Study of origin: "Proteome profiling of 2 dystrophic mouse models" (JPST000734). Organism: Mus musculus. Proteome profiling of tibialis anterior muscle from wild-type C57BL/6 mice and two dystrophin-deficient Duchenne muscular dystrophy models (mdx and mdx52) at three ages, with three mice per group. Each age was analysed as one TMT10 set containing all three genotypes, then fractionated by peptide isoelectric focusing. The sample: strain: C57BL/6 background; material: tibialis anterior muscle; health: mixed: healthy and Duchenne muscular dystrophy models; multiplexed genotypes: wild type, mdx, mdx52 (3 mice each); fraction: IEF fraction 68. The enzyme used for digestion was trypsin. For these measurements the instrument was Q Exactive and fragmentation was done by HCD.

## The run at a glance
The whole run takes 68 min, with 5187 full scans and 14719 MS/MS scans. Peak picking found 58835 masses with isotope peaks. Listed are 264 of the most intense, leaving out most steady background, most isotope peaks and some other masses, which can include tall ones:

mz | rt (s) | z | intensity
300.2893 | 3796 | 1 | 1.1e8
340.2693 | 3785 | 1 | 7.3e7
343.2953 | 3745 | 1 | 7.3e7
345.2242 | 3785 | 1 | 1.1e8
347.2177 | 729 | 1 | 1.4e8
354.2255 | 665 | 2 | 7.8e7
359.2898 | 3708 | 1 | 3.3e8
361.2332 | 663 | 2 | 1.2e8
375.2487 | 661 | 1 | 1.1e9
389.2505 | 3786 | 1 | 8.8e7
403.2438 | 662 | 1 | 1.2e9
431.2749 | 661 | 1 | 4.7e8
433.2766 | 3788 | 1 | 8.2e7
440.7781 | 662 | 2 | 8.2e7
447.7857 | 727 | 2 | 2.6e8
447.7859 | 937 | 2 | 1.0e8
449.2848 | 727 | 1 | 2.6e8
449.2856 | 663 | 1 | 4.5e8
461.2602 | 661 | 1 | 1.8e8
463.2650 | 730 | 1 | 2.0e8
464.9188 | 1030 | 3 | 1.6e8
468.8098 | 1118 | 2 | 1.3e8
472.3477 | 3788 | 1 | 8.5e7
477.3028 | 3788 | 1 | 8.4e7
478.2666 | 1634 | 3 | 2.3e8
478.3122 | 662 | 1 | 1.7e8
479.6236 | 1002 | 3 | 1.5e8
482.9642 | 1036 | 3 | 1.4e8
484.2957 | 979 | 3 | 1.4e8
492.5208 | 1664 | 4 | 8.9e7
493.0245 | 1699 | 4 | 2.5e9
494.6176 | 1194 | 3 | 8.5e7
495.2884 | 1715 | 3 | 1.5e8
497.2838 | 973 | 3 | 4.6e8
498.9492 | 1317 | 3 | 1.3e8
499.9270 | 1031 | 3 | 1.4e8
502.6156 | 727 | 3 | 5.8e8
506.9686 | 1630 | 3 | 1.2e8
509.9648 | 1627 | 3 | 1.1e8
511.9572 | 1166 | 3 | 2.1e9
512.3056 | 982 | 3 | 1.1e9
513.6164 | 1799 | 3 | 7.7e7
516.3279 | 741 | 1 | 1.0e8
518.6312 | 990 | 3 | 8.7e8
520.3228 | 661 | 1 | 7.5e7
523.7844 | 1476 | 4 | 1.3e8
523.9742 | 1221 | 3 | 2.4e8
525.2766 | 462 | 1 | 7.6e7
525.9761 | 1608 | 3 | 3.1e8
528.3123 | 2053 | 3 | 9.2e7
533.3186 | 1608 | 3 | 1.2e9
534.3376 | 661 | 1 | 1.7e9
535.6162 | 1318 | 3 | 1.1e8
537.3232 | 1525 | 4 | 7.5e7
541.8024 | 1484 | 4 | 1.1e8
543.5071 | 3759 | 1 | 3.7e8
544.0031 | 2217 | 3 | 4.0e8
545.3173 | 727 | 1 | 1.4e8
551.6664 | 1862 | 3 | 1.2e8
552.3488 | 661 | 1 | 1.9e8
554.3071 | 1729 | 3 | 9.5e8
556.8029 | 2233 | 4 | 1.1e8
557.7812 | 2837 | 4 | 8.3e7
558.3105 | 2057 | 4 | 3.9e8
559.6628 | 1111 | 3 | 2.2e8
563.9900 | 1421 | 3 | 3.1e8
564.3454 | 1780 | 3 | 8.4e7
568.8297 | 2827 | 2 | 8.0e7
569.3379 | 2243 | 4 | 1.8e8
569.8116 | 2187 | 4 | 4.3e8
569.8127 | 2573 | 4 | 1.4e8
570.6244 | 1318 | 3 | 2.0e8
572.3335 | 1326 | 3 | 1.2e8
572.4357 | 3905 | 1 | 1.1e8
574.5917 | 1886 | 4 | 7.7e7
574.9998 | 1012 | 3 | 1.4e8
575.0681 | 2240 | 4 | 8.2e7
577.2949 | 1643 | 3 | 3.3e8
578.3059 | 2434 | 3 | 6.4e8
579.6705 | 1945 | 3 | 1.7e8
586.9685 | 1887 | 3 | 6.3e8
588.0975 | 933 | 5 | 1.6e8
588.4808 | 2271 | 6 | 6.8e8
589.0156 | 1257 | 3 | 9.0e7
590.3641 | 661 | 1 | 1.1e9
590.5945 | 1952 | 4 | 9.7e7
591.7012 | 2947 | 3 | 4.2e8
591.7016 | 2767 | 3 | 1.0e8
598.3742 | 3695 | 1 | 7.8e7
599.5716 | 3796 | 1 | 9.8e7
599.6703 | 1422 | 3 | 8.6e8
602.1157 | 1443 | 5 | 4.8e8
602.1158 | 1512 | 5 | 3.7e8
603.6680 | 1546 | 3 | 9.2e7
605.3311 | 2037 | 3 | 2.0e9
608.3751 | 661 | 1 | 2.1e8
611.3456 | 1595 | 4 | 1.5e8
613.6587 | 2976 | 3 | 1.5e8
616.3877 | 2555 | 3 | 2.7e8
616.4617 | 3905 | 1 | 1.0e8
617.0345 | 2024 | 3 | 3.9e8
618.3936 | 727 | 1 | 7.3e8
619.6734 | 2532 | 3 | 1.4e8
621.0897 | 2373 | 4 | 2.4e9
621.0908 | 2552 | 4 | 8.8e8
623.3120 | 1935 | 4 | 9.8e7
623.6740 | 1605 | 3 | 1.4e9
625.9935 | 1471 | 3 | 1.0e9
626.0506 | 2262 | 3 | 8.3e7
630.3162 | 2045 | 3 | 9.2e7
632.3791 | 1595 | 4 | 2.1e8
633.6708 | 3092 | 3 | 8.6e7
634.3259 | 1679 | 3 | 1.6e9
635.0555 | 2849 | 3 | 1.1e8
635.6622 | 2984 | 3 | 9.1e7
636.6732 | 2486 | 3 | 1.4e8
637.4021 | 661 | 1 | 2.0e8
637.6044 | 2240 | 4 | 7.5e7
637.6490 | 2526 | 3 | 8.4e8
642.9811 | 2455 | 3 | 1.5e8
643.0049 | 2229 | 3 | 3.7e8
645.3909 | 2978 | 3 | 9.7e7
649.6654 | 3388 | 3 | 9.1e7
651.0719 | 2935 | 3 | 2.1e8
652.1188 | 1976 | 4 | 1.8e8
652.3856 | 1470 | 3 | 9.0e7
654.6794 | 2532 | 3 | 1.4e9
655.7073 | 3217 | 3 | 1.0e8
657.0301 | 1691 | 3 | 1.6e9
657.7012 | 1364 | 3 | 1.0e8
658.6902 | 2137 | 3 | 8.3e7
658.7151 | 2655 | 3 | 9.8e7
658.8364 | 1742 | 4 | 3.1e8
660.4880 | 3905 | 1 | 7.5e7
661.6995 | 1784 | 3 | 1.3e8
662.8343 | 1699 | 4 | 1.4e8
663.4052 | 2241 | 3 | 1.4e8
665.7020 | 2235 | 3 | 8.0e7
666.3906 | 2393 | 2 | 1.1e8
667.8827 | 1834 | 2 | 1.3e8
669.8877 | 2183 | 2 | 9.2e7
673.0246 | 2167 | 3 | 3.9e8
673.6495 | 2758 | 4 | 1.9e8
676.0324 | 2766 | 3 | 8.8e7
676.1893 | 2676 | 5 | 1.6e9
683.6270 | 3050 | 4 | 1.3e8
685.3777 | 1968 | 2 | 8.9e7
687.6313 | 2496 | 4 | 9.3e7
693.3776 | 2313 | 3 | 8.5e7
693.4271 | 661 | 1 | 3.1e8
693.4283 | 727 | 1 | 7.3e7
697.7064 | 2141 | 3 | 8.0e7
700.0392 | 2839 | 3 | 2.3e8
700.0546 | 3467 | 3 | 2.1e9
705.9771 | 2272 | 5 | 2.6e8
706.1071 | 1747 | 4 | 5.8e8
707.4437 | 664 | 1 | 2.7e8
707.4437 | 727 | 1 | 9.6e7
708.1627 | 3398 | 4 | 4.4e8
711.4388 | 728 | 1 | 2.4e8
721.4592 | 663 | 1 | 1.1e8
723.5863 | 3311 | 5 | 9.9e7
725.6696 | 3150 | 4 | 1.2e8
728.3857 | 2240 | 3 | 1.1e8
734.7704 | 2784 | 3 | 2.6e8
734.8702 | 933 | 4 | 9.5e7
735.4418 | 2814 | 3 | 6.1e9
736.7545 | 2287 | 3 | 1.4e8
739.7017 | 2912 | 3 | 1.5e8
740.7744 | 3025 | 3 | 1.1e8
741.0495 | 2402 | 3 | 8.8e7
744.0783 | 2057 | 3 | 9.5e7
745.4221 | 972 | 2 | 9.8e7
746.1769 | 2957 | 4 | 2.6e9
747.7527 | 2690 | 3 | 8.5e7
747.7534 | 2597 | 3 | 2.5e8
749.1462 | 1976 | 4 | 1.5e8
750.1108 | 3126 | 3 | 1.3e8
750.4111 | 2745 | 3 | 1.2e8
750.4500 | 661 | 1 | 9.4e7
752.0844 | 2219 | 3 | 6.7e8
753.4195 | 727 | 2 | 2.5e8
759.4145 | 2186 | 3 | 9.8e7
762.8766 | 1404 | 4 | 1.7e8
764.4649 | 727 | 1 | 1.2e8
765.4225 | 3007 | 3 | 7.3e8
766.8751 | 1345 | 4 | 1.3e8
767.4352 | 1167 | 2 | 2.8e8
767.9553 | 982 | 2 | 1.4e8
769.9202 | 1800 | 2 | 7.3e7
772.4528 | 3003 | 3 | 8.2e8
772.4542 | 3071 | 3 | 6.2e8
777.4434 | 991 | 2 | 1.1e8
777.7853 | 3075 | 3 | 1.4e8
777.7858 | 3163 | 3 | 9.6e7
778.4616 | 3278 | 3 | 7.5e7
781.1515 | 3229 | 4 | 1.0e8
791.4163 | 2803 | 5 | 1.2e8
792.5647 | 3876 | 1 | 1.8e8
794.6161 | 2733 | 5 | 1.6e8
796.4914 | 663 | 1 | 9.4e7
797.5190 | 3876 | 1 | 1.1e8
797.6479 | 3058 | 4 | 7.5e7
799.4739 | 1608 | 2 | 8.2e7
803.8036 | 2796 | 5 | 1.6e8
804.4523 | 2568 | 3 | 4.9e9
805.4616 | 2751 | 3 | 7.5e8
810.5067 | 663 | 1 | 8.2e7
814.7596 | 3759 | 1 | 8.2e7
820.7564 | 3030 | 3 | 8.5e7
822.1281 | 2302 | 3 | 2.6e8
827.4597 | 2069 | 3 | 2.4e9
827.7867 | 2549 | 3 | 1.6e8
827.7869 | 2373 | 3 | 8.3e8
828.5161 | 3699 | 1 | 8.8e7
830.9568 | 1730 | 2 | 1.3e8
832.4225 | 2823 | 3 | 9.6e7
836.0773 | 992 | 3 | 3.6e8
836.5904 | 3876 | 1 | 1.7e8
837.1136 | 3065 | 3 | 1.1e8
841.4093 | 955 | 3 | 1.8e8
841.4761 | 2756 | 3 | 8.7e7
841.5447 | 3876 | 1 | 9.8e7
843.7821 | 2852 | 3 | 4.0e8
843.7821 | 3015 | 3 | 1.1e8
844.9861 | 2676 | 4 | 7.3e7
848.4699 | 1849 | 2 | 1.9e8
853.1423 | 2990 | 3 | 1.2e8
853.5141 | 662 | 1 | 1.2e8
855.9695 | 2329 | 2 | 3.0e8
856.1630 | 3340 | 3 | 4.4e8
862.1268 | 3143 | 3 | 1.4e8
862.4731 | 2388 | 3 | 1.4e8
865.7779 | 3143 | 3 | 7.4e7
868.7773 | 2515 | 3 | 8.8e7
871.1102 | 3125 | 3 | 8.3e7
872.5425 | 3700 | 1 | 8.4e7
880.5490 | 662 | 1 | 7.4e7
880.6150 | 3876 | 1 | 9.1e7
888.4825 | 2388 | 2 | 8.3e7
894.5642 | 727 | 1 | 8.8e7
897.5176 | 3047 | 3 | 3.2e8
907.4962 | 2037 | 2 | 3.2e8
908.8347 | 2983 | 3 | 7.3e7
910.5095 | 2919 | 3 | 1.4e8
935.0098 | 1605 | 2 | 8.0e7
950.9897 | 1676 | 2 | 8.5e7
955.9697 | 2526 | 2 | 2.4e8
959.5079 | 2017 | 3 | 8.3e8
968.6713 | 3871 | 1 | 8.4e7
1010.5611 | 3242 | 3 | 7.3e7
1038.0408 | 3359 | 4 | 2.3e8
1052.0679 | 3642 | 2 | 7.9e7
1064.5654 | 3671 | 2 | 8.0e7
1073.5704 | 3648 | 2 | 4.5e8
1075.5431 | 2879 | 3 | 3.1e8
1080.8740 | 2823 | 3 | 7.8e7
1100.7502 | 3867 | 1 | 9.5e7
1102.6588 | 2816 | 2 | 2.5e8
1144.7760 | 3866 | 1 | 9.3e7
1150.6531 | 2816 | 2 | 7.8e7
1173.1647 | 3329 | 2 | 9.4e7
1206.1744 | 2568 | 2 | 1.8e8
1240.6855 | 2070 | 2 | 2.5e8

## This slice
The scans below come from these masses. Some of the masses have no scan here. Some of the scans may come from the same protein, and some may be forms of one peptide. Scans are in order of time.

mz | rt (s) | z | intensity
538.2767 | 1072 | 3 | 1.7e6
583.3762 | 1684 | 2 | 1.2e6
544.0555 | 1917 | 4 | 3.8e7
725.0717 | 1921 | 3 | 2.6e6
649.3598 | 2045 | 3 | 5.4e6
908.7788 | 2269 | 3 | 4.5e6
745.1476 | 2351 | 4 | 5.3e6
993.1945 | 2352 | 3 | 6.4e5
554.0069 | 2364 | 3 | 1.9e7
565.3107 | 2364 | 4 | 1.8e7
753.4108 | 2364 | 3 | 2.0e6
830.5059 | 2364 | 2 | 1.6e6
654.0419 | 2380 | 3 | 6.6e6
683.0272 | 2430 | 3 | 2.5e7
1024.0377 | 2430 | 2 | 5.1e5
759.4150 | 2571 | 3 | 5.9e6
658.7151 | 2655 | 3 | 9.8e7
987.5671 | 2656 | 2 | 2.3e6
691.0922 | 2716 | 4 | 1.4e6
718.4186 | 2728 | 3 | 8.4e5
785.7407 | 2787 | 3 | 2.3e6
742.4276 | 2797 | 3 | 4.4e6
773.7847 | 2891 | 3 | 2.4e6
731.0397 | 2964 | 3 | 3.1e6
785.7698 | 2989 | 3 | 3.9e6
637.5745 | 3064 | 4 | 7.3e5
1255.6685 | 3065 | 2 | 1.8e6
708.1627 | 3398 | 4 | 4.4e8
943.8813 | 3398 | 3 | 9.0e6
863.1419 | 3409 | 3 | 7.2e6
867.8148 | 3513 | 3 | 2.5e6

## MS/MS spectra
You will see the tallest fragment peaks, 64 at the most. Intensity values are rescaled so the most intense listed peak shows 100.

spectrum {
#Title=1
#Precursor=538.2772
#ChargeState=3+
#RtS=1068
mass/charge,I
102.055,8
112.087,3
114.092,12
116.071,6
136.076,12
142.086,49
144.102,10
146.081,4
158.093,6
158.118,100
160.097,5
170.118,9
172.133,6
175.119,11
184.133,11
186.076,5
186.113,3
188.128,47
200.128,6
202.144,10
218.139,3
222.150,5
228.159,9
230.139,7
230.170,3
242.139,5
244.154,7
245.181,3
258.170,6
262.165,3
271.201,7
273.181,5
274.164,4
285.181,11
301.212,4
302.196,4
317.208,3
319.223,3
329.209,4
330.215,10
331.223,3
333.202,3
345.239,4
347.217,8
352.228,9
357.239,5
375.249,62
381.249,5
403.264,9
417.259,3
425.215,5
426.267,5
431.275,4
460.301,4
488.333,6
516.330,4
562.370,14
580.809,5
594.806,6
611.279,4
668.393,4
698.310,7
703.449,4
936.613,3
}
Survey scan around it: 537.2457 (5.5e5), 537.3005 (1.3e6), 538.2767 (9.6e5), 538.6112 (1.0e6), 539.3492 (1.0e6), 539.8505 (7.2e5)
Best hit: [+229.1629]-GRLQ[+0.9840]TESGEYSR, uncertain
Marked peaks:
175.119	y1 +R
425.215	y3 +YS
611.279	y5 +GE
698.310	y6 +S
222.150	b2^2 +[+229.1629]-GR
594.806	b9^2
158.093	y1-NH3
426.267	b2-NH3
668.393	b4-NH3
102.055	E immonium
112.087	R-NH3 immonium
136.076	Y immonium
230.170	whole tag

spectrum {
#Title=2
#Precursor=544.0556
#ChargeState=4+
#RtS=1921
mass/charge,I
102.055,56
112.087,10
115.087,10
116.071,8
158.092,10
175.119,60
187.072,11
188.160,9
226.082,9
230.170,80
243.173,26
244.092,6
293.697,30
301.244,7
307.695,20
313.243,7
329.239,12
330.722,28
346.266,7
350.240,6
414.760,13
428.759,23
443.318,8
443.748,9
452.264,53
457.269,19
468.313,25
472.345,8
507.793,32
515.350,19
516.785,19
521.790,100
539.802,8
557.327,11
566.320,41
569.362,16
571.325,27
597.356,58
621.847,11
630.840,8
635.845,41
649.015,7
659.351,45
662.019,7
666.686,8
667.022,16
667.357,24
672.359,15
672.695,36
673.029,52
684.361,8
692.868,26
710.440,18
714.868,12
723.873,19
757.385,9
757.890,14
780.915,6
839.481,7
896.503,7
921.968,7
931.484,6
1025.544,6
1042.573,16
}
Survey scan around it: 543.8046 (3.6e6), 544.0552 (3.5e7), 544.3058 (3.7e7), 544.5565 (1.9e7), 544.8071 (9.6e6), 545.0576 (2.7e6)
Best hit: [+229.1629]-VRELEGEVENEQK[+229.1629]R, secure
Marked peaks:
175.119	y1 +R
330.722	y3^2 +QK[+229.1629]
452.264	y5^2 +NE
516.785	y6^2 +E
566.320	y7^2 +V
630.840	y8^2 +E
659.351	y9^2 +G
723.873	y10^2 +E
329.239	b1 +[+229.1629]-V
243.173	b2^2 +R
307.695	b3^2 +E
428.759	b5^2 +LE
457.269	b6^2 +G
1042.573	b7 +E
521.790	b7^2
571.325	b8^2 +V
635.845	b9^2 +E
692.868	b10^2 +N
757.385	b11^2 +E
158.092	y1-NH3
515.350	y2-NH3
443.748	y5-NH3^2
714.868	y10-H2O^2
468.313	b2-NH3
597.356	b3-NH3
710.440	b4-NH3
839.481	b5-NH3
896.503	b6-NH3
1025.544	b7-NH3
301.244	a1
539.802	prec-NH3^4
187.072	int. EG
226.082	int. EN-H2O
244.092	int. EN
102.055	E immonium
112.087	R-NH3 immonium
230.170	whole tag
757.890	b11^2 iso1

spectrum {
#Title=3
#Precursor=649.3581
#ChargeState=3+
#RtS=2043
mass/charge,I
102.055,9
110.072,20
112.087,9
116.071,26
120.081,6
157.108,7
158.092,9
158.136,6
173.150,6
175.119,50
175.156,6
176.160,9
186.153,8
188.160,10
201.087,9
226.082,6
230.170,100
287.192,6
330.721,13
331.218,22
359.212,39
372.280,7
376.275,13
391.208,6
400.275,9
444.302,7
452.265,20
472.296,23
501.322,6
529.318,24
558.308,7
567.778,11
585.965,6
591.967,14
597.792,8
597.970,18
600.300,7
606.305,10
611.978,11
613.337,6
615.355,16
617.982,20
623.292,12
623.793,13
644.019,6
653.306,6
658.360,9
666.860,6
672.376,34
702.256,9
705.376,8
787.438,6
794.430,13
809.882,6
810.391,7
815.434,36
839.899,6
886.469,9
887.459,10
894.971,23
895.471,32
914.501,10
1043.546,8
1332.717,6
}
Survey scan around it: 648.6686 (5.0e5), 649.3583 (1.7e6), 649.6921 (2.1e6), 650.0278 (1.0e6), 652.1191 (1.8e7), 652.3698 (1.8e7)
Compared with scan 2, this peptide measures about 227.14 Da lighter. Recurring here: that scan's y1, y3^2 and y5^2. Shifted by that mass: that scan's b7 to 815.434 (b5 here).
Best hit: [+229.1629]-ELE[+14.0157]GE[+14.0157]VENEQK[+229.1629]R, probable
Marked peaks:
175.119	y1 +R
330.721	y3^2 +QK[+229.1629]
452.265	y5^2 +NE
794.430	y11^2
359.212	b1 +[+229.1629]-E
472.296	b2 +L
615.355	b3 +E[+14.0157]
672.376	b4 +G
815.434	b5 +E[+14.0157]
914.501	b6 +V
1043.546	b7 +E
886.469	b11^2
157.108	y1-H2O
158.092	y1-NH3
331.218	a1
444.302	a2
787.438	a5
102.055	E immonium
112.087	R-NH3 immonium
230.170	whole tag

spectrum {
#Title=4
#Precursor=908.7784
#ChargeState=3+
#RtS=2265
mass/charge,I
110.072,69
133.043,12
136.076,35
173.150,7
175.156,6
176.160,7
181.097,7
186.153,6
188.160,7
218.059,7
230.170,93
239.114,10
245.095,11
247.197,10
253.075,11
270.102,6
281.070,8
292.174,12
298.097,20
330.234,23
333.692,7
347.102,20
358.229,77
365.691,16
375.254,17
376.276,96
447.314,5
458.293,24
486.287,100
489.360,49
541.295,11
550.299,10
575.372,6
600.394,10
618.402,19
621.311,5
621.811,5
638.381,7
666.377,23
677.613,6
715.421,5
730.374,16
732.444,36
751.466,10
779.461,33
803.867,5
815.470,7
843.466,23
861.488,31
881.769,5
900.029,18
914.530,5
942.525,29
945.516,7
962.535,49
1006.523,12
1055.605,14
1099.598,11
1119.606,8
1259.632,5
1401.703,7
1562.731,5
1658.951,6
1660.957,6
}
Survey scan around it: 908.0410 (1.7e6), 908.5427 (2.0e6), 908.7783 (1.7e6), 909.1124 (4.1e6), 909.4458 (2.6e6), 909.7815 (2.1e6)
Best hit: [+229.1629]-QQPM[+15.9949]IYIC[+57.0215]GEC[+57.0215]HTENEIK[+229.1629], secure
Marked peaks:
376.276	y1 +K[+229.1629]
489.360	y2 +I
618.402	y3 +E
732.444	y4 +N
861.488	y5 +E
962.535	y6 +T
1099.598	y7 +H
550.299	y7^2
1259.632	y8 +C[+57.0215]
358.229	b1 +[+229.1629]-Q
486.287	b2 +Q
730.374	b4 +PM[+15.9949]
843.466	b5 +I
1006.523	b6 +Y
1119.606	b7 +I
600.394	y3-H2O
715.421	y4-NH3
945.516	y6-NH3
541.295	y7-H2O^2
621.311	y8-H2O^2
666.377	b4-CH4SO
779.461	b5-CH4SO
942.525	b6-CH4SO
1055.605	b7-CH4SO
1401.703	b10-CH4SO
330.234	a1
458.293	a2
815.470	a5
218.059	int. C[+57.0215]G
239.114	int. HT
245.095	int. PM[+15.9949]
270.102	int. C[+57.0215]H-CO
298.097	int. C[+57.0215]H
347.102	int. C[+57.0215]GE
110.072	H immonium
133.043	C(cam) immonium
136.076	Y immonium
230.170	whole tag
621.811	y8-H2O^2 iso1

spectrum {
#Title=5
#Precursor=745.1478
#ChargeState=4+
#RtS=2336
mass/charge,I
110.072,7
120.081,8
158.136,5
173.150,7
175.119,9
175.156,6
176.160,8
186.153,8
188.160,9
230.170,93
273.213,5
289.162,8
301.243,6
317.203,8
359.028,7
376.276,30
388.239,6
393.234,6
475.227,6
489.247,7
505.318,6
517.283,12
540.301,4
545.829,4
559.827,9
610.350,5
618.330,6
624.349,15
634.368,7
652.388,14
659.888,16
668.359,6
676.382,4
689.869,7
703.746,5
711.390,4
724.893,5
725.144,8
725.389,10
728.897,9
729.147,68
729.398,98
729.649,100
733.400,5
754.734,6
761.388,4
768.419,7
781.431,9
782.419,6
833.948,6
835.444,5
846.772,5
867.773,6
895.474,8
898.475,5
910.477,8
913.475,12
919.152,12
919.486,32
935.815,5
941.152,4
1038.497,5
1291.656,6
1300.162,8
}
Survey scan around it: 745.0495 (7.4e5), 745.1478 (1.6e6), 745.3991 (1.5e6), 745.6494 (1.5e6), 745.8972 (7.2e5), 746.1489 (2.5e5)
Best hit: [+229.1629]-SAETE[+14.0157]K[+229.1629]EMANM[+15.9949]K[+229.1629]EEFEK[+229.1629], probable
Marked peaks:
376.276	y1 +K[+229.1629]
505.318	y2 +E
652.388	y3 +F
781.431	y4 +E
910.477	y5 +E
634.368	y6^2 +K[+229.1629]
317.203	b1 +[+229.1629]-S
388.239	b2 +A
517.283	b3 +E
618.330	b4 +T
761.388	b5 +E[+14.0157]
559.827	b6^2 +K[+229.1629]
624.349	b7^2 +E
689.869	b8^2 +M
725.389	b9^2 +A
729.147	prec-CH4SO^4
120.081	F immonium
230.170	whole tag
729.398	prec-CH4SO^4 iso1
729.649	prec-CH4SO^4 iso2

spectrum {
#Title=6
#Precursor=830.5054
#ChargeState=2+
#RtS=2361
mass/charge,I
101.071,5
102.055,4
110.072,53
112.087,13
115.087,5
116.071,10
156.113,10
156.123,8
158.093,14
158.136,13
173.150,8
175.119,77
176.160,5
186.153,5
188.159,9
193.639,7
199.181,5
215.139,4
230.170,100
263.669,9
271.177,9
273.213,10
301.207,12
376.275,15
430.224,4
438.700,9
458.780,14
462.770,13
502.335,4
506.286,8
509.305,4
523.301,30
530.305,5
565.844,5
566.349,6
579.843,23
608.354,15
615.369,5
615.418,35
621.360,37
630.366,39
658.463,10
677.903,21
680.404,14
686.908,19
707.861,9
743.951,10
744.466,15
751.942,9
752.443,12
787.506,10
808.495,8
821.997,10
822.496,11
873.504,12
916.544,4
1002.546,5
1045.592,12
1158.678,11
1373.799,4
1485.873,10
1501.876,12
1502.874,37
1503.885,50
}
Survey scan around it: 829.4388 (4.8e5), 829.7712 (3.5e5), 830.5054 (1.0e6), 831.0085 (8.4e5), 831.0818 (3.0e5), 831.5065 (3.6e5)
Best hit: [+229.1629]-AK[+229.1629]EEELTLLR, secure
Marked peaks:
175.119	y1 +R
502.335	y4 +TLL
615.418	y5 +L
744.466	y6 +E
873.504	y7 +E
1002.546	y8 +E
680.404	y9^2 +K[+229.1629]
301.207	b1 +[+229.1629]-A
658.463	b2 +K[+229.1629]
787.506	b3 +E
916.544	b4 +E
1045.592	b5 +E
523.301	b5^2
1158.678	b6 +L
579.843	b6^2
630.366	b7^2 +T
686.908	b8^2 +L
158.093	y1-NH3
271.177	y2-NH3
621.360	b7-H2O^2
677.903	b8-H2O^2
273.213	a1
821.997	prec-NH3^2
215.139	int. LT
102.055	E immonium
112.087	R-NH3 immonium
230.170	whole tag
822.496	prec-NH3^2 iso1

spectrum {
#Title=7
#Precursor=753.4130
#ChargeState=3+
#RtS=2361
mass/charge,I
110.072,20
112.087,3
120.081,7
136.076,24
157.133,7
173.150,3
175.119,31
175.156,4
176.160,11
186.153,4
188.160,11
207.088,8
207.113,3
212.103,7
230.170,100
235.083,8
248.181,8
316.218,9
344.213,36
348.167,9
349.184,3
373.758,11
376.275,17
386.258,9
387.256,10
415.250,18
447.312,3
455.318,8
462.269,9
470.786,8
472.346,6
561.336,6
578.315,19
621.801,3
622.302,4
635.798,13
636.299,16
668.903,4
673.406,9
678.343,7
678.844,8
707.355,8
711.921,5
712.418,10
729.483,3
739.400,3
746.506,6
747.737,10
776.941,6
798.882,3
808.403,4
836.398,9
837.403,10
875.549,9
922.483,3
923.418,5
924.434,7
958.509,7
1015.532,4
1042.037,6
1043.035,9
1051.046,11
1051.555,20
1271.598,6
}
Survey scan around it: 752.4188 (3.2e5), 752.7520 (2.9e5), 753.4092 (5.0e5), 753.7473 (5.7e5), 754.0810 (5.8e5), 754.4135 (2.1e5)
Best hit: [+229.1629]-NAYEESLD[-18.0106]HLETLK[+229.1629]R, probable
Marked peaks:
175.119	y1 +R
746.506	y4 +TLK[+229.1629]
373.758	y4^2
875.549	y5 +E
711.921	y10^2
922.483	y13^2 +YEE
344.213	b1 +[+229.1629]-N
415.250	b2 +A
578.315	b3 +Y
707.355	b4 +E
836.398	b5 +E
635.798	b9^2
729.483	y4-NH3
316.218	a1
387.256	a2
808.403	a5
747.737	prec-NH3^3
348.167	int. LD[-18.0106]H
110.072	H immonium
112.087	R-NH3 immonium
136.076	Y immonium
230.170	whole tag
636.299	b9^2 iso1
837.403	b5 iso1

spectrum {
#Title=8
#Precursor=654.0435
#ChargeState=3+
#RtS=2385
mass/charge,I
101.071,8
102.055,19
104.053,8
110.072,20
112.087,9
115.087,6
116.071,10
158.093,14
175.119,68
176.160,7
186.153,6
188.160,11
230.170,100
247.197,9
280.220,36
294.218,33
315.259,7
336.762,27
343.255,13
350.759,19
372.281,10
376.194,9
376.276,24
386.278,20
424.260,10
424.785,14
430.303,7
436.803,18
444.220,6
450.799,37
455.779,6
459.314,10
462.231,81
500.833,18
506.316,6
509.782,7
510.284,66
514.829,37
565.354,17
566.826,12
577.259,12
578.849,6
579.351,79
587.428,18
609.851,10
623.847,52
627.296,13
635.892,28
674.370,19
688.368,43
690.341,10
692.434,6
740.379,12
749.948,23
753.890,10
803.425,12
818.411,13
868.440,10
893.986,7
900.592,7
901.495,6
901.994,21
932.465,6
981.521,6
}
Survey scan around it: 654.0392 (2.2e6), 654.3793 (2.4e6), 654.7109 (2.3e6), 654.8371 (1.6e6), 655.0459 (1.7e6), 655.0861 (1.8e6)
Best hit: [+229.1629]-K[+229.1629]IAEQELLDASER, secure
Marked peaks:
175.119	y1 +R
462.231	y4 +ASE
577.259	y5 +D
690.341	y6 +L
803.425	y7 +L
932.465	y8 +E
587.428	b1 +[+229.1629]-K[+229.1629]
294.218	b1^2
350.759	b2^2 +I
386.278	b3^2 +A
900.592	b4 +E
450.799	b4^2
514.829	b5^2 +Q
579.351	b6^2 +E
635.892	b7^2 +L
692.434	b8^2 +L
749.948	b9^2 +D
158.093	y1-NH3
444.220	y4-H2O
506.316	b5-NH3^2
101.071	Q immonium
102.055	E immonium
112.087	R-NH3 immonium
230.170	whole tag

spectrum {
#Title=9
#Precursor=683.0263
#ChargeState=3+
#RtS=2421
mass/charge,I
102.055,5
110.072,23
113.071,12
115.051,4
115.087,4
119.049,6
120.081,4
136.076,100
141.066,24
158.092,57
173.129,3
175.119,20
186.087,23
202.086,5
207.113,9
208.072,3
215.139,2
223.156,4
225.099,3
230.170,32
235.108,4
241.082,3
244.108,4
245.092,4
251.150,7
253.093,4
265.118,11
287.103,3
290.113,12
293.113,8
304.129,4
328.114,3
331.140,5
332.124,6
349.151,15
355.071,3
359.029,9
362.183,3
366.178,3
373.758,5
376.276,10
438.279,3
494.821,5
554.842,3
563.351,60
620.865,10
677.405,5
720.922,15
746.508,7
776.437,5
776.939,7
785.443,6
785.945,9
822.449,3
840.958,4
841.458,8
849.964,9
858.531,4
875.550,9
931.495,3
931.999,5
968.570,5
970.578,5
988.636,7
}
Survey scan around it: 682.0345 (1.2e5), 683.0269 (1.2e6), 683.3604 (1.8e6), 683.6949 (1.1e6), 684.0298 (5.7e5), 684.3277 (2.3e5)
Against scan 7, the neutral mass is about 211.16 Da lighter. Shared peaks include that scan's y1, y4, y4^2 and y5.
Best hit: NAYEESLDHLETLK[+229.1629]R, secure
Marked peaks:
175.119	y1 +R
746.508	y4 +TLK[+229.1629]
373.758	y4^2
875.550	y5 +E
438.279	y5^2
988.636	y6 +L
494.821	y6^2
563.351	y7^2 +H
620.865	y8^2 +D
677.405	y9^2 +L
720.922	y10^2 +S
785.443	y11^2 +E
849.964	y12^2 +E
931.495	y13^2 +Y
186.087	b2 +NA
349.151	b3 +Y
858.531	y5-NH3
554.842	y7-NH3^2
776.437	y11-H2O^2
840.958	y12-H2O^2
841.458	y12-NH3^2
331.140	b3-H2O
332.124	b3-NH3
158.092	a2
207.113	int. AY-CO
215.139	int. TL
223.156	int. HL-CO
225.099	int. DH-CO
235.108	int. AY
251.150	int. HL
253.093	int. DH
265.118	int. YE-CO
293.113	int. YE
366.178	int. LDH
102.055	E immonium
110.072	H immonium
136.076	Y immonium
230.170	whole tag
776.939	y11-H2O^2 iso1
785.945	y11^2 iso1
931.999	y13^2 iso1

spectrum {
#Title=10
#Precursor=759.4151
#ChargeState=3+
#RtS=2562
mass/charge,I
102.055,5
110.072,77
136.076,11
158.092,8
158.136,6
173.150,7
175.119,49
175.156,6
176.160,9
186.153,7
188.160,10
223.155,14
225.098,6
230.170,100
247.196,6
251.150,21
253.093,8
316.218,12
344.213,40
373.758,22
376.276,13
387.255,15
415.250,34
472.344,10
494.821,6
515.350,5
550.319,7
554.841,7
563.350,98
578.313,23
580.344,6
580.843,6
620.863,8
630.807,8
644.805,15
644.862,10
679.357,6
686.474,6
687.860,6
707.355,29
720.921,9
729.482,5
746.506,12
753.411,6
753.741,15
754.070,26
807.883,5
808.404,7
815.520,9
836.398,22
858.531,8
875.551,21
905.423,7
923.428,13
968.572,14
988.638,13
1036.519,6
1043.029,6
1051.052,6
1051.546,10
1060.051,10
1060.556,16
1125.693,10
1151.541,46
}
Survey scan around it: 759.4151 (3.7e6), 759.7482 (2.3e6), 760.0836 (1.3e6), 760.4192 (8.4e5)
Against scan 9, this peptide measures about 229.17 Da heavier. Recurring here: scan 9's y4, y4^2, y5, y6, y6^2, y7^2, y8^2 and y10^2. Shifted by that mass: that scan's b2 to 415.250, b3 to 578.313.
Best hit: [+229.1629]-NAYEESLDHLETLK[+229.1629]R, secure
Marked peaks:
175.119	y1 +R
746.506	y4 +TLK[+229.1629]
373.758	y4^2
875.551	y5 +E
988.638	y6 +L
494.821	y6^2
1125.693	y7 +H
563.350	y7^2
620.863	y8^2 +D
720.921	y10^2 +SL
344.213	b1 +[+229.1629]-N
415.250	b2 +A
578.313	b3 +Y
707.355	b4 +E
836.398	b5 +E
923.428	b6 +S
1036.519	b7 +L
1151.541	b8 +D
644.805	b9^2 +H
158.092	y1-NH3
515.350	y2-NH3
729.482	y4-NH3
858.531	y5-NH3
554.841	y7-NH3^2
905.423	b6-H2O
807.883	b12-NH3^2
316.218	a1
387.255	a2
550.319	a3
679.357	a4
808.404	a5
753.411	prec-H2O^3
753.741	prec-NH3^3
223.155	int. HL-CO
225.098	int. DH-CO
251.150	int. HL
253.093	int. DH
102.055	E immonium
110.072	H immonium
136.076	Y immonium
230.170	whole tag
754.070	prec-NH3^3 iso1

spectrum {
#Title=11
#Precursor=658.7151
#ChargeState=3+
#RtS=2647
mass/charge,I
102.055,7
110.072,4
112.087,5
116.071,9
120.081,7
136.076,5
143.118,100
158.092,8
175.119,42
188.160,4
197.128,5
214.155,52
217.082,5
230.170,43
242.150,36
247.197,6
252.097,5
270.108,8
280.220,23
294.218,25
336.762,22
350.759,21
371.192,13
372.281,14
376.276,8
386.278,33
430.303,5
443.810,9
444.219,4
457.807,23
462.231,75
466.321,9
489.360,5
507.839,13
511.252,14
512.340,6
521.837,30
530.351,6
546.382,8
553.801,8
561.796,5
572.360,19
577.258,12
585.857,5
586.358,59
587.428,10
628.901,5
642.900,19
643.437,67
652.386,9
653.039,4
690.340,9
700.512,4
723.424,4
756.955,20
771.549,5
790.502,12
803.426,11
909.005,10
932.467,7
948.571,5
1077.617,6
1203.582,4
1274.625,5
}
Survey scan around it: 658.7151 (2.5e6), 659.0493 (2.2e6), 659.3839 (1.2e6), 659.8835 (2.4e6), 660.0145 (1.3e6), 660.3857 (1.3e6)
Against scan 8, this peptide measures about 14.01 Da heavier. The peaks in common include that scan's b2^2, b3^2, y1, y4, y5, y6, y7 and y8. Shifted by that mass, divided by the ion's charge: that scan's b4^2 to 457.807, b5^2 to 521.837, b6^2 to 586.358, b7^2 to 642.900, b9^2 to 756.955.
Best hit: [+229.1629]-K[+229.1629]IAE[+14.0157]QELLDASER, probable
Marked peaks:
175.119	y1 +R
462.231	y4 +ASE
577.258	y5 +D
690.340	y6 +L
803.426	y7 +L
932.467	y8 +E
1203.582	y10 +E[+14.0157]Q
1274.625	y11 +A
587.428	b1 +[+229.1629]-K[+229.1629]
294.218	b1^2
700.512	b2 +I
350.759	b2^2
771.549	b3 +A
386.278	b3^2
457.807	b4^2 +E[+14.0157]
521.837	b5^2 +Q
586.358	b6^2 +E
642.900	b7^2 +L
756.955	b9^2 +LD
158.092	y1-NH3
444.219	y4-H2O
653.039	prec-NH3^3
217.082	int. SE
371.192	int. QEL
102.055	E immonium
112.087	R-NH3 immonium
230.170	whole tag

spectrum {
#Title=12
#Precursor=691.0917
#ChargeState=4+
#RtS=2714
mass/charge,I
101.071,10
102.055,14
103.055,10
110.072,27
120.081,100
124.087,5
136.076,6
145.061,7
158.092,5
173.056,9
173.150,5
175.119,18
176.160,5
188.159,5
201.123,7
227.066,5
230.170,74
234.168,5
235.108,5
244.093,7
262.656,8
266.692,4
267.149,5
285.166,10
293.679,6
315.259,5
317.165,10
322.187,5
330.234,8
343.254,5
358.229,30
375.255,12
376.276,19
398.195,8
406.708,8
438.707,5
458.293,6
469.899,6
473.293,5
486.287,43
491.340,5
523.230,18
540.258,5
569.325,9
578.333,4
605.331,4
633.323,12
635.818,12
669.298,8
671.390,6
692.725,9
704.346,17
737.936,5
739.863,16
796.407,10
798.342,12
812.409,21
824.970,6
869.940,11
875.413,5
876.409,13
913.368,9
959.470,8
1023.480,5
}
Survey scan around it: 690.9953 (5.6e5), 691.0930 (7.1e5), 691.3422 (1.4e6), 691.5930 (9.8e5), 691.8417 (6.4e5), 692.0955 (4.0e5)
Best hit: [+229.1629]-QQM[+15.9949]QDFFLAHK[+229.1629]DEEW[+31.9898]FR, probable
Marked peaks:
175.119	y1 +R
322.187	y2 +F
540.258	y3 +W[+31.9898]
669.298	y4 +E
798.342	y5 +E
913.368	y6 +D
635.818	y7^2 +K[+229.1629]
704.346	y8^2 +H
469.899	y8^3
739.863	y9^2 +A
796.407	y10^2 +L
869.940	y11^2 +F
358.229	b1 +[+229.1629]-Q
486.287	b2 +Q
633.323	b3 +M[+15.9949]
876.409	b5 +QD
1023.480	b6 +F
158.092	y1-NH3
523.230	y3-NH3
569.325	b3-CH4SO
812.409	b5-CH4SO
330.234	a1
458.293	a2
605.331	a3
244.093	int. QD
473.293	int. K[+229.1629]D
101.071	Q immonium
102.055	E immonium
110.072	H immonium
120.081	F immonium
230.170	whole tag

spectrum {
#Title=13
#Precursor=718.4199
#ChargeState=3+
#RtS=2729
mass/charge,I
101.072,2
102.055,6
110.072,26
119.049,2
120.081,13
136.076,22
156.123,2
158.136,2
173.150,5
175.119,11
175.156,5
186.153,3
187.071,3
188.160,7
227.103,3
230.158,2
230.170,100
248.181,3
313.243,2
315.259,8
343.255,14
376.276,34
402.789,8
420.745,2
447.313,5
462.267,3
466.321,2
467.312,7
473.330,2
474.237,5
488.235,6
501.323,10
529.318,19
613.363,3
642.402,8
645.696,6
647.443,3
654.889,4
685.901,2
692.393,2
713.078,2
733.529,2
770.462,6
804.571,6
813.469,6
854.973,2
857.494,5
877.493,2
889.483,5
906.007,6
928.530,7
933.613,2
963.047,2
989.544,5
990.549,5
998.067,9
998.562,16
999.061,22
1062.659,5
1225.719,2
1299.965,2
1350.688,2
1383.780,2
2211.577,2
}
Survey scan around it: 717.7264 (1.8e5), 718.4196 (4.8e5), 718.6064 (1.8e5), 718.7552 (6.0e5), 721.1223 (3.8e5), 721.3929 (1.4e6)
Best hit: [+229.1629]-LGELQSAYEEAK[+229.1629]K[+229.1629], secure
Marked peaks:
376.276	y1 +K[+229.1629]
733.529	y2 +K[+229.1629]
804.571	y3 +A
402.789	y3^2
933.613	y4 +E
467.312	y4^2
1062.659	y5 +E
1225.719	y6 +Y
613.363	y6^2
1383.780	y8 +SA
692.393	y8^2
877.493	y11^2 +ELQ
906.007	y12^2 +G
343.255	b1 +[+229.1629]-L
529.318	b3 +GE
642.402	b4 +L
770.462	b5 +Q
857.494	b6 +S
928.530	b7 +A
889.483	b12^2
315.259	a1
501.323	a3
101.072	Q immonium
102.055	E immonium
136.076	Y immonium
230.170	whole tag

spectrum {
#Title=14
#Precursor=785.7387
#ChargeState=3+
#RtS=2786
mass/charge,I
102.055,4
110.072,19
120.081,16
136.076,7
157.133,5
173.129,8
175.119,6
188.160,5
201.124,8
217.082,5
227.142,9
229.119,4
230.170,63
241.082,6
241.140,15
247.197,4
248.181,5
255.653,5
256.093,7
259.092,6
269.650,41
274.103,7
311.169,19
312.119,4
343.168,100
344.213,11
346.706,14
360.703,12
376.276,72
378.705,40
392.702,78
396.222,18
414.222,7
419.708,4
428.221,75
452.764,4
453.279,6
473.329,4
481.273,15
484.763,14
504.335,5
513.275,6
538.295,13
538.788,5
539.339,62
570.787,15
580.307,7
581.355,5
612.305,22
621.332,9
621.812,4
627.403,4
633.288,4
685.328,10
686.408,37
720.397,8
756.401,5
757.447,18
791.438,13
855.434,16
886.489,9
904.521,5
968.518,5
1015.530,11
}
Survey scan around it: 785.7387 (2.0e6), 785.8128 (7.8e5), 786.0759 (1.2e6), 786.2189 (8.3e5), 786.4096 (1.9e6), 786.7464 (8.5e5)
Best hit: [+229.1629]-NHGM[+15.9949]VALGDTVEEAFYK[+229.1629], secure
Marked peaks:
376.276	y1 +K[+229.1629]
539.339	y2 +Y
686.408	y3 +F
757.447	y4 +A
886.489	y5 +E
1015.530	y6 +E
344.213	b1 +[+229.1629]-N
481.273	b2 +H
241.140	b2^2
538.295	b3 +G
269.650	b3^2
685.328	b4 +M[+15.9949]
343.168	b4^2
392.702	b5^2 +V
855.434	b6 +A
428.221	b6^2
968.518	b7 +L
484.763	b7^2
513.275	b8^2 +G
570.787	b9^2 +D
621.332	b4-CH4SO
720.397	b5-CH4SO
791.438	b6-CH4SO
419.708	b6-NH3^2
904.521	b7-CH4SO
612.305	b10-H2O^2
453.279	a2
173.129	int. TV-CO
201.124	int. TV
217.082	int. DT
229.119	int. VE
241.082	int. EE-H2O
256.093	int. GDT-H2O
259.092	int. EE
274.103	int. GDT
102.055	E immonium
110.072	H immonium
120.081	F immonium
136.076	Y immonium
230.170	whole tag

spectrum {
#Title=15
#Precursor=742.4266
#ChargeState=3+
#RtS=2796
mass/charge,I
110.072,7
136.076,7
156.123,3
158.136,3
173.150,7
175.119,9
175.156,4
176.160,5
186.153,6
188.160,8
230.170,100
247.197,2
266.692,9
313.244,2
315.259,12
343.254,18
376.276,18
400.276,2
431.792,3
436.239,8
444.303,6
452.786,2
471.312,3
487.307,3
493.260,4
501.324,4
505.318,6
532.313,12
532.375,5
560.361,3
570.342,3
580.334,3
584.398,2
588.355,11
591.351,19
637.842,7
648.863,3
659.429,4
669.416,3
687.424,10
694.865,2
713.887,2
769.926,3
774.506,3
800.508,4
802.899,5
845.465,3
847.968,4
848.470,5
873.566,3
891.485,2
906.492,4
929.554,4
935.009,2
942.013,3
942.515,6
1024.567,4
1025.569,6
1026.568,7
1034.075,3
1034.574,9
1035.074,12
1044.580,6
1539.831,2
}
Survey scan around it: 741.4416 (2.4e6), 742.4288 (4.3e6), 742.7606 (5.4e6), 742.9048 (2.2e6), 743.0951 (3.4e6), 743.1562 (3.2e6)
Best hit: [+229.1629]-LTGSVLEDTW[+31.9898]K[+229.1629]EK[+229.1629], probable
Marked peaks:
376.276	y1 +K[+229.1629]
505.318	y2 +E
431.792	y3^2 +K[+229.1629]
591.351	y5^2 +TW[+31.9898]
648.863	y6^2 +D
769.926	y8^2 +LE
891.485	y11^2 +GSV
942.013	y12^2 +T
343.254	b1 +[+229.1629]-L
444.303	b2 +T
501.324	b3 +G
588.355	b4 +S
687.424	b5 +V
800.508	b6 +L
929.554	b7 +E
1044.580	b8 +D
487.307	y2-H2O
532.313	y4-NH3^2
570.342	b4-H2O
669.416	b5-H2O
1026.568	b8-H2O
315.259	a1
560.361	a4
659.429	a5
230.170	whole tag
942.515	y12^2 iso1

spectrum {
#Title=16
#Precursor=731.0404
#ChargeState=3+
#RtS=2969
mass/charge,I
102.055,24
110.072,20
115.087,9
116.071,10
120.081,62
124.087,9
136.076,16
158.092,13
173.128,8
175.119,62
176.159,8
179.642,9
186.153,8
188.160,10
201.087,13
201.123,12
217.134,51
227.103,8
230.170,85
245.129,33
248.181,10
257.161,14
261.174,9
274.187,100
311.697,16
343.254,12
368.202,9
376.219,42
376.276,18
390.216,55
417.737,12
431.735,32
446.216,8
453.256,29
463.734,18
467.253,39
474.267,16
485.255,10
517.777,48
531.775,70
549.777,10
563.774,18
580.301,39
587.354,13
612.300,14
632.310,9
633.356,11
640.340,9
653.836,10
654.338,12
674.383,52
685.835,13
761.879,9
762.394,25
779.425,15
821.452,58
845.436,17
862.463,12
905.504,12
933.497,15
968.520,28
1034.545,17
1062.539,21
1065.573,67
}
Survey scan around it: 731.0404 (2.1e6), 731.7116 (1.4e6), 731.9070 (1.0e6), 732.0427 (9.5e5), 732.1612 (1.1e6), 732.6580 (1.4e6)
Best hit: [+229.1629]-RYTEM[+15.9949]AEPFFSLAEVR, secure
Marked peaks:
175.119	y1 +R
274.187	y2 +V
474.267	y4 +AE
587.354	y5 +L
674.383	y6 +S
821.452	y7 +F
968.520	y8 +F
1065.573	y9 +P
779.425	b4
390.216	b4^2
463.734	b5^2 +M[+15.9949]
563.774	b7^2 +AE
612.300	b8^2 +P
685.835	b9^2 +F
158.092	y1-NH3
257.161	y2-NH3
633.356	b3-NH3
762.394	b4-NH3
862.463	b5-CH4SO
933.497	b6-CH4SO
1062.539	b7-CH4SO
173.128	int. SL-CO
201.087	int. AE
201.123	int. SL
217.134	int. PF-CO
227.103	int. EP
245.129	int. PF
102.055	E immonium
120.081	F immonium
136.076	Y immonium
230.170	whole tag

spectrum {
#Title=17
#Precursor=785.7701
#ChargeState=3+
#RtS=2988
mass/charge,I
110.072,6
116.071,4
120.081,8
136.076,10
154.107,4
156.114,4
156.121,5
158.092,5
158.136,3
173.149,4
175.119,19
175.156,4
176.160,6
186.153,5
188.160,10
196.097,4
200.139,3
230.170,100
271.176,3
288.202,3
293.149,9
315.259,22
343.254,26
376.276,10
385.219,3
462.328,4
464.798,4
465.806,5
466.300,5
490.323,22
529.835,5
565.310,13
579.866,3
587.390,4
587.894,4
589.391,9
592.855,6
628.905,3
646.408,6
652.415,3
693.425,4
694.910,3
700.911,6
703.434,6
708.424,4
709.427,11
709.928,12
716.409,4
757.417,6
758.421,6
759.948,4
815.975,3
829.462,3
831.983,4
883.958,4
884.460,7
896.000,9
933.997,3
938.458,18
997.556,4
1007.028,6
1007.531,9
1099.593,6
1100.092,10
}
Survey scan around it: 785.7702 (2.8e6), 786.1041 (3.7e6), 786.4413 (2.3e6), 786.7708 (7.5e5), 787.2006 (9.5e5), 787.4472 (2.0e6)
Best hit: [+229.1629]-IFVGGIK[+229.1629]EDTE[+14.0157]EYNLR, uncertain; else [+229.1629]-IFVGGIK[+229.1629]EDTEE[+14.0157]YNLR, uncertain
Marked peaks for the first candidate:
175.119	y1 +R
288.202	y2 +L
565.310	y4 +YN
938.458	y7 +TE[+14.0157]E
883.958	y13^2
1007.028	y15^2 +FV
343.254	b1 +[+229.1629]-I
490.323	b2 +F
589.391	b3 +V
646.408	b4 +G
703.434	b5 +G
587.390	b7^2 +IK[+229.1629]
709.427	b9^2 +ED
759.948	b10^2 +T
896.000	b12^2 +E[+14.0157]E
158.092	y1-NH3
271.176	y2-NH3
385.219	y3-NH3
700.911	b9-NH3^2
315.259	a1
462.328	a2
120.081	F immonium
136.076	Y immonium
230.170	whole tag
587.894	b7^2 iso1
709.928	b9^2 iso1
884.460	y13^2 iso1
1007.531	y15^2 iso1

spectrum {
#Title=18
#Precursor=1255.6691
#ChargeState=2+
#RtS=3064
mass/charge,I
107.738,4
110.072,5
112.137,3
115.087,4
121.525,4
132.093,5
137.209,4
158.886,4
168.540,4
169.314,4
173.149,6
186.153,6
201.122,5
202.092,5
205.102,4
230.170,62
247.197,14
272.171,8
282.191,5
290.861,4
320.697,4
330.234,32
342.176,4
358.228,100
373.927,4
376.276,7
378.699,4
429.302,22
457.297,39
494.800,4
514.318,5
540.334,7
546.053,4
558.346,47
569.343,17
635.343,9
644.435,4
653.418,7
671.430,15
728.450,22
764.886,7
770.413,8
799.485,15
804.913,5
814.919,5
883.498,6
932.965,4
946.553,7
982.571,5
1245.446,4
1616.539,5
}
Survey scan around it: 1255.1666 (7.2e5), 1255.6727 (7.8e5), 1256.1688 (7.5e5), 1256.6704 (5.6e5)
Best hit: [+229.1629]-QVTLGAFGHEEEVISNPLSPR as its M+1 isotope, secure
Marked peaks:
272.171	y2 +PR
569.343	y5 +PLS
770.413	y7 +SN
883.498	y8 +I
982.571	y9 +V
358.228	b1 +[+229.1629]-Q
457.297	b2 +V
558.346	b3 +T
671.430	b4 +L
728.450	b5 +G
799.485	b6 +A
946.553	b7 +F
635.343	b10^2 +GHE
342.176	y3-NH3
540.334	b3-H2O
653.418	b4-H2O
804.913	b13-H2O^2
330.234	a1
429.302	a2
201.122	int. VT
110.072	H immonium
230.170	whole tag

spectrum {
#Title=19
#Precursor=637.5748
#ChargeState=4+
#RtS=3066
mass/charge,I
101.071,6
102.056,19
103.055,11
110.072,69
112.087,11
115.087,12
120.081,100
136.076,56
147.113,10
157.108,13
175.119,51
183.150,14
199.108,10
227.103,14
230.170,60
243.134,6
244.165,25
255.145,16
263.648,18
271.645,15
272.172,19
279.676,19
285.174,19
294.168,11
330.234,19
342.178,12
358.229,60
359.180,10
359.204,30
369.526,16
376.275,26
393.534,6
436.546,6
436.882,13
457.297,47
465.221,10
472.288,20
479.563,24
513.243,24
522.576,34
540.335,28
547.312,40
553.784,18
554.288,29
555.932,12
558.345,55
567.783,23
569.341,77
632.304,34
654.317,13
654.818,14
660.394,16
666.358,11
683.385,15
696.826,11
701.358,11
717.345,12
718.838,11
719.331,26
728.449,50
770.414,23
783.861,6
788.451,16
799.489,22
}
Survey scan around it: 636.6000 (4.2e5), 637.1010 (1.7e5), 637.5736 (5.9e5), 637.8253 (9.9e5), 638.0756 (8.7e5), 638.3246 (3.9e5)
Best hit: [+229.1629]-QVTLGAFGHEEEVISNPLSPR and a calcium ion in place of two protons (+37.947 Da), position not fixed by the fragments, probable
Marked peaks:
175.119	y1 +R
272.172	y2 +P
359.204	y3 +S
472.288	y4 +L
569.341	y5 +P
285.174	y5^2
683.385	y6 +N
770.414	y7 +S
358.229	b1 +[+229.1629]-Q
457.297	b2 +V
558.345	b3 +T
728.449	b5 +LG
799.489	b6 +A
654.317	b10^2
718.838	b11^2 +E
157.108	y1-H2O
255.145	y2-NH3
342.178	y3-NH3
666.358	y6-NH3
540.335	b3-H2O
330.234	a1
101.071	Q immonium
102.056	E immonium
110.072	H immonium
112.087	R-NH3 immonium
120.081	F immonium
230.170	whole tag
654.818	b10^2 iso1

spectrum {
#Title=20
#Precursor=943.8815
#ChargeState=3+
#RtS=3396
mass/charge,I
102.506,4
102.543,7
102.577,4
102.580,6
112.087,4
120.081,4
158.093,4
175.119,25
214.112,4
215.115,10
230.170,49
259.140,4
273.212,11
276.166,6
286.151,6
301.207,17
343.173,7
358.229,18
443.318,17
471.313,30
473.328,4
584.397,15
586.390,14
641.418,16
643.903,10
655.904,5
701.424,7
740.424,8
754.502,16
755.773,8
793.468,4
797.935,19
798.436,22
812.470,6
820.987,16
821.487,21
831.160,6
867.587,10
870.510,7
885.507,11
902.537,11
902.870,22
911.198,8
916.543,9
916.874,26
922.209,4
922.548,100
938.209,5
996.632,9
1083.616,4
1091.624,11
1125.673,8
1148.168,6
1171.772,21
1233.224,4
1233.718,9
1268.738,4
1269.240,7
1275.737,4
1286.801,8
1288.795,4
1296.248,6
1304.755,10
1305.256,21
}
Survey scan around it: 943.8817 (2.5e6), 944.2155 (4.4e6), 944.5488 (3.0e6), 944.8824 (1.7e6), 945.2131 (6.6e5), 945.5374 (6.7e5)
Best hit: [+229.1629]-AGLLGLLEEM[+15.9949]RDDK[+229.1629]LAQLITR, secure
Marked peaks:
175.119	y1 +R
276.166	y2 +T
701.424	y6
1171.772	y8 +K[+229.1629]L
586.390	y8^2
1286.801	y9 +D
643.903	y9^2
301.207	b1 +[+229.1629]-A
358.229	b2 +G
471.313	b3 +L
584.397	b4 +L
641.418	b5 +G
754.502	b6 +L
867.587	b7 +L
996.632	b8 +E
1125.673	b9 +E
158.093	y1-NH3
259.140	y2-NH3
1091.624	b16-H2O^2
1268.738	b19-H2O^2
273.212	a1
443.318	a3
922.548	prec-CH4SO^3
938.209	prec-NH3^3
112.087	R-NH3 immonium
230.170	whole tag
1269.240	b19-H2O^2 iso1

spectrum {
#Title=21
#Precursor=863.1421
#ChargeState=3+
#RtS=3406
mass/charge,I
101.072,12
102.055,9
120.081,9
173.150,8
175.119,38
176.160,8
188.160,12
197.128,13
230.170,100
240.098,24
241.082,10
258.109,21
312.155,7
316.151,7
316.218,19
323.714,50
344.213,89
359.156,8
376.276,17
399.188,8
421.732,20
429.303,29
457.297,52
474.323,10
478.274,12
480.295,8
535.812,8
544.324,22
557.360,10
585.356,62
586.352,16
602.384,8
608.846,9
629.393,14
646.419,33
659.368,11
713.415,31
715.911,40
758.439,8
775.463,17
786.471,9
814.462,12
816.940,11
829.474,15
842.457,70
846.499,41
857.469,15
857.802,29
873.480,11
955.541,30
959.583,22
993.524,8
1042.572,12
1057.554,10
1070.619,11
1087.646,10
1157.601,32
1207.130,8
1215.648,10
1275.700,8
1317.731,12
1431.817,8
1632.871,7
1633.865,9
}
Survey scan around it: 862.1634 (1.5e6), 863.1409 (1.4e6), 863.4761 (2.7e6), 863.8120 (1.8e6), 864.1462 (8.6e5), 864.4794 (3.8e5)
Best hit: [+229.1629]-NLQQEISDLTEQIAEGGK[+229.1629]R, secure
Marked peaks:
175.119	y1 +R
646.419	y4 +GGK[+229.1629]
323.714	y4^2
775.463	y5 +E
846.499	y6 +A
959.583	y7 +I
480.295	y7^2
1087.646	y8 +Q
544.324	y8^2
608.846	y9^2 +E
1317.731	y10 +T
659.368	y10^2
715.911	y11^2 +L
1632.871	y13 +SD
816.940	y13^2
873.480	y14^2 +I
344.213	b1 +[+229.1629]-N
457.297	b2 +L
585.356	b3 +Q
713.415	b4 +Q
842.457	b5 +E
955.541	b6 +I
1042.572	b7 +S
1157.601	b8 +D
629.393	y4-NH3
758.439	y5-NH3
829.474	y6-NH3
1070.619	y8-NH3
535.812	y8-NH3^2
993.524	y16-NH3^2
1057.554	y17-NH3^2
316.218	a1
429.303	a2
557.360	a3
814.462	a5
857.469	prec-NH3^3
240.098	int. QE-H2O
258.109	int. QE
316.151	int. ISD
359.156	int. TEQ
101.072	Q immonium
102.055	E immonium
230.170	whole tag
857.802	prec-NH3^3 iso1
1633.865	y13 iso1

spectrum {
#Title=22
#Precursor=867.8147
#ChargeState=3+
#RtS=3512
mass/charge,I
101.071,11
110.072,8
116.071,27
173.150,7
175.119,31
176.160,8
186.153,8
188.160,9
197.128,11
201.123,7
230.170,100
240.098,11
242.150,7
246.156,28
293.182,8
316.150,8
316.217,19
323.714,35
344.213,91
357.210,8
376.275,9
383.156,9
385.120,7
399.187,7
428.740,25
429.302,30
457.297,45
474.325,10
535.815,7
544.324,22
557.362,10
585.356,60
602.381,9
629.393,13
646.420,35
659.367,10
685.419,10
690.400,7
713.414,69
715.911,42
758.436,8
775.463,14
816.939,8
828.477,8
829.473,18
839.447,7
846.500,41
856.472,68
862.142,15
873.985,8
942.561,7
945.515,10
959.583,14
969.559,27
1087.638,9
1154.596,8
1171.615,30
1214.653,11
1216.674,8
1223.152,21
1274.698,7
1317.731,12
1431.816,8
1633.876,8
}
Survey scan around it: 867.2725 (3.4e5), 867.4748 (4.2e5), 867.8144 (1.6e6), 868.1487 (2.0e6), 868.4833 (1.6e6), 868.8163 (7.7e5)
Compared with scan 21, the neutral mass is about 14.02 Da heavier. Recurring here: scan 21's y6, y7, y8, y8^2, y10, y10^2, y11^2 and y13^2. Moved by the same mass: that scan's b5 to 856.472, b6 to 969.559, b8 to 1171.615.
Best hit: [+229.1629]-NLQQE[+14.0157]ISDLTEQIAEGGK[+229.1629]R, probable
Marked peaks:
175.119	y1 +R
646.420	y4 +GGK[+229.1629]
323.714	y4^2
775.463	y5 +E
846.500	y6 +A
959.583	y7 +I
1087.638	y8 +Q
544.324	y8^2
1216.674	y9 +E
1317.731	y10 +T
659.367	y10^2
715.911	y11^2 +L
816.939	y13^2 +SD
344.213	b1 +[+229.1629]-N
457.297	b2 +L
585.356	b3 +Q
713.414	b4 +Q
856.472	b5 +E[+14.0157]
969.559	b6 +I
1171.615	b8 +SD
629.393	y4-NH3
758.436	y5-NH3
829.473	y6-NH3
942.561	y7-NH3
535.815	y8-NH3^2
839.447	b5-NH3
1154.596	b8-NH3
316.217	a1
429.302	a2
557.362	a3
685.419	a4
828.477	a5
862.142	prec-NH3^3
201.123	int. IS
242.150	int. LQ
316.150	int. ISD
101.071	Q immonium
230.170	whole tag

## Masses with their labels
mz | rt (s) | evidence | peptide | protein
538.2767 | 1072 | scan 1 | [+229.1629]-GRLQ[+0.9840]TESGEYSR (uncertain) | Myh1, if the peptide is right
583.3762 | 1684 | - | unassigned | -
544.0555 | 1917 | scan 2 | [+229.1629]-VRELEGEVENEQK[+229.1629]R | Myh1 (or a close relative)
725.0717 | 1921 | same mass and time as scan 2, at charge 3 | [+229.1629]-VRELEGEVENEQK[+229.1629]R | Myh1 (or a close relative)
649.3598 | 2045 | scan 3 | [+229.1629]-ELE[+14.0157]GE[+14.0157]VENEQK[+229.1629]R | Myh1 (or a close relative)
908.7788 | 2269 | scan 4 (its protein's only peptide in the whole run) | [+229.1629]-QQPM[+15.9949]IYIC[+57.0215]GEC[+57.0215]HTENEIK[+229.1629] | Polr2k (rests on one peptide)
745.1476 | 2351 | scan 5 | [+229.1629]-SAETE[+14.0157]K[+229.1629]EMANM[+15.9949]K[+229.1629]EEFEK[+229.1629] | Myh1
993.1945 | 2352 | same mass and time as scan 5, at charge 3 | [+229.1629]-SAETE[+14.0157]K[+229.1629]EMANM[+15.9949]K[+229.1629]EEFEK[+229.1629] | Myh1
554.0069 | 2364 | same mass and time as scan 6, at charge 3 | [+229.1629]-AK[+229.1629]EEELTLLR | Myo18b
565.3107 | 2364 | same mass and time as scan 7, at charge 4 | [+229.1629]-NAYEESLD[-18.0106]HLETLK[+229.1629]R | Myh1
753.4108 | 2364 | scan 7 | [+229.1629]-NAYEESLD[-18.0106]HLETLK[+229.1629]R | Myh1
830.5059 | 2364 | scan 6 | [+229.1629]-AK[+229.1629]EEELTLLR | Myo18b
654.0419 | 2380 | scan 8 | [+229.1629]-K[+229.1629]IAEQELLDASER | Myh1 (or a close relative)
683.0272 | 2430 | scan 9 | NAYEESLDHLETLK[+229.1629]R | Myh1
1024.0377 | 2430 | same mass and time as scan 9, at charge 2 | NAYEESLDHLETLK[+229.1629]R | Myh1
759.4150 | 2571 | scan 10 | [+229.1629]-NAYEESLDHLETLK[+229.1629]R | Myh1
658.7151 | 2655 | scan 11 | [+229.1629]-K[+229.1629]IAE[+14.0157]QELLDASER | Myh1 (or a close relative)
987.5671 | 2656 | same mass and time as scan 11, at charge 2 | [+229.1629]-K[+229.1629]IAE[+14.0157]QELLDASER | Myh1 (or a close relative)
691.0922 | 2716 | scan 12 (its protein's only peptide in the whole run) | [+229.1629]-QQM[+15.9949]QDFFLAHK[+229.1629]DEEW[+31.9898]FR | Srrt (rests on one peptide)
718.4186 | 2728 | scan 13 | [+229.1629]-LGELQSAYEEAK[+229.1629]K[+229.1629] | Myo18b
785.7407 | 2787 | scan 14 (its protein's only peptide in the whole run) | [+229.1629]-NHGM[+15.9949]VALGDTVEEAFYK[+229.1629] | Add2 (rests on one peptide)
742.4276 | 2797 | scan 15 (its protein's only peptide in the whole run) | [+229.1629]-LTGSVLEDTW[+31.9898]K[+229.1629]EK[+229.1629] | Paip1 (rests on one peptide)
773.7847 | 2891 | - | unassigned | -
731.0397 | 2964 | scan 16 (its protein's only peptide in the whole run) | [+229.1629]-RYTEM[+15.9949]AEPFFSLAEVR | Myorg (rests on one peptide)
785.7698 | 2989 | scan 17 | [+229.1629]-IFVGGIK[+229.1629]EDTE[+14.0157]EYNLR (site uncertain) | Heterogeneous nuclear ribonucleoprotein A3 (B2RXM2)
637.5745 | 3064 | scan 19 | [+229.1629]-QVTLGAFGHEEEVISNPLSPR plus a calcium ion in place of two protons (+37.947 Da), site not determined | Phkb
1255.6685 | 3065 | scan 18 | [+229.1629]-QVTLGAFGHEEEVISNPLSPR as its M+1 isotope | Phkb
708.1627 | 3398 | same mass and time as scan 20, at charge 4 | [+229.1629]-AGLLGLLEEM[+15.9949]RDDK[+229.1629]LAQLITR | Myh1 (or a close relative)
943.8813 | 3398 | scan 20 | [+229.1629]-AGLLGLLEEM[+15.9949]RDDK[+229.1629]LAQLITR | Myh1 (or a close relative)
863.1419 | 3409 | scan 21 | [+229.1629]-NLQQEISDLTEQIAEGGK[+229.1629]R | Myh1 (or a close relative)
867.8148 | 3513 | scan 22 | [+229.1629]-NLQQE[+14.0157]ISDLTEQIAEGGK[+229.1629]R | Myh1 (or a close relative)

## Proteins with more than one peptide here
- Scans 2, 3, 5, 7, 8, 9, 10, 11, 20, 21 and 22: 7 peptides of Myosin-1 (Myh1, Q5SX40). These scans cover residues 774-794, 849-865, 1493-1507, 1511-1529, 1707-1719 and 1826-1839 of its 1942 residues. 5 of the peptides could also come from a close relative. Scan 1 may belong here too.
- Scans 6 and 13: 2 peptides of Myosin XVIIIb (Myo18b, E9PV66). These scans cover residues 1446-1455 and 1597-1609 of its 2605 residues.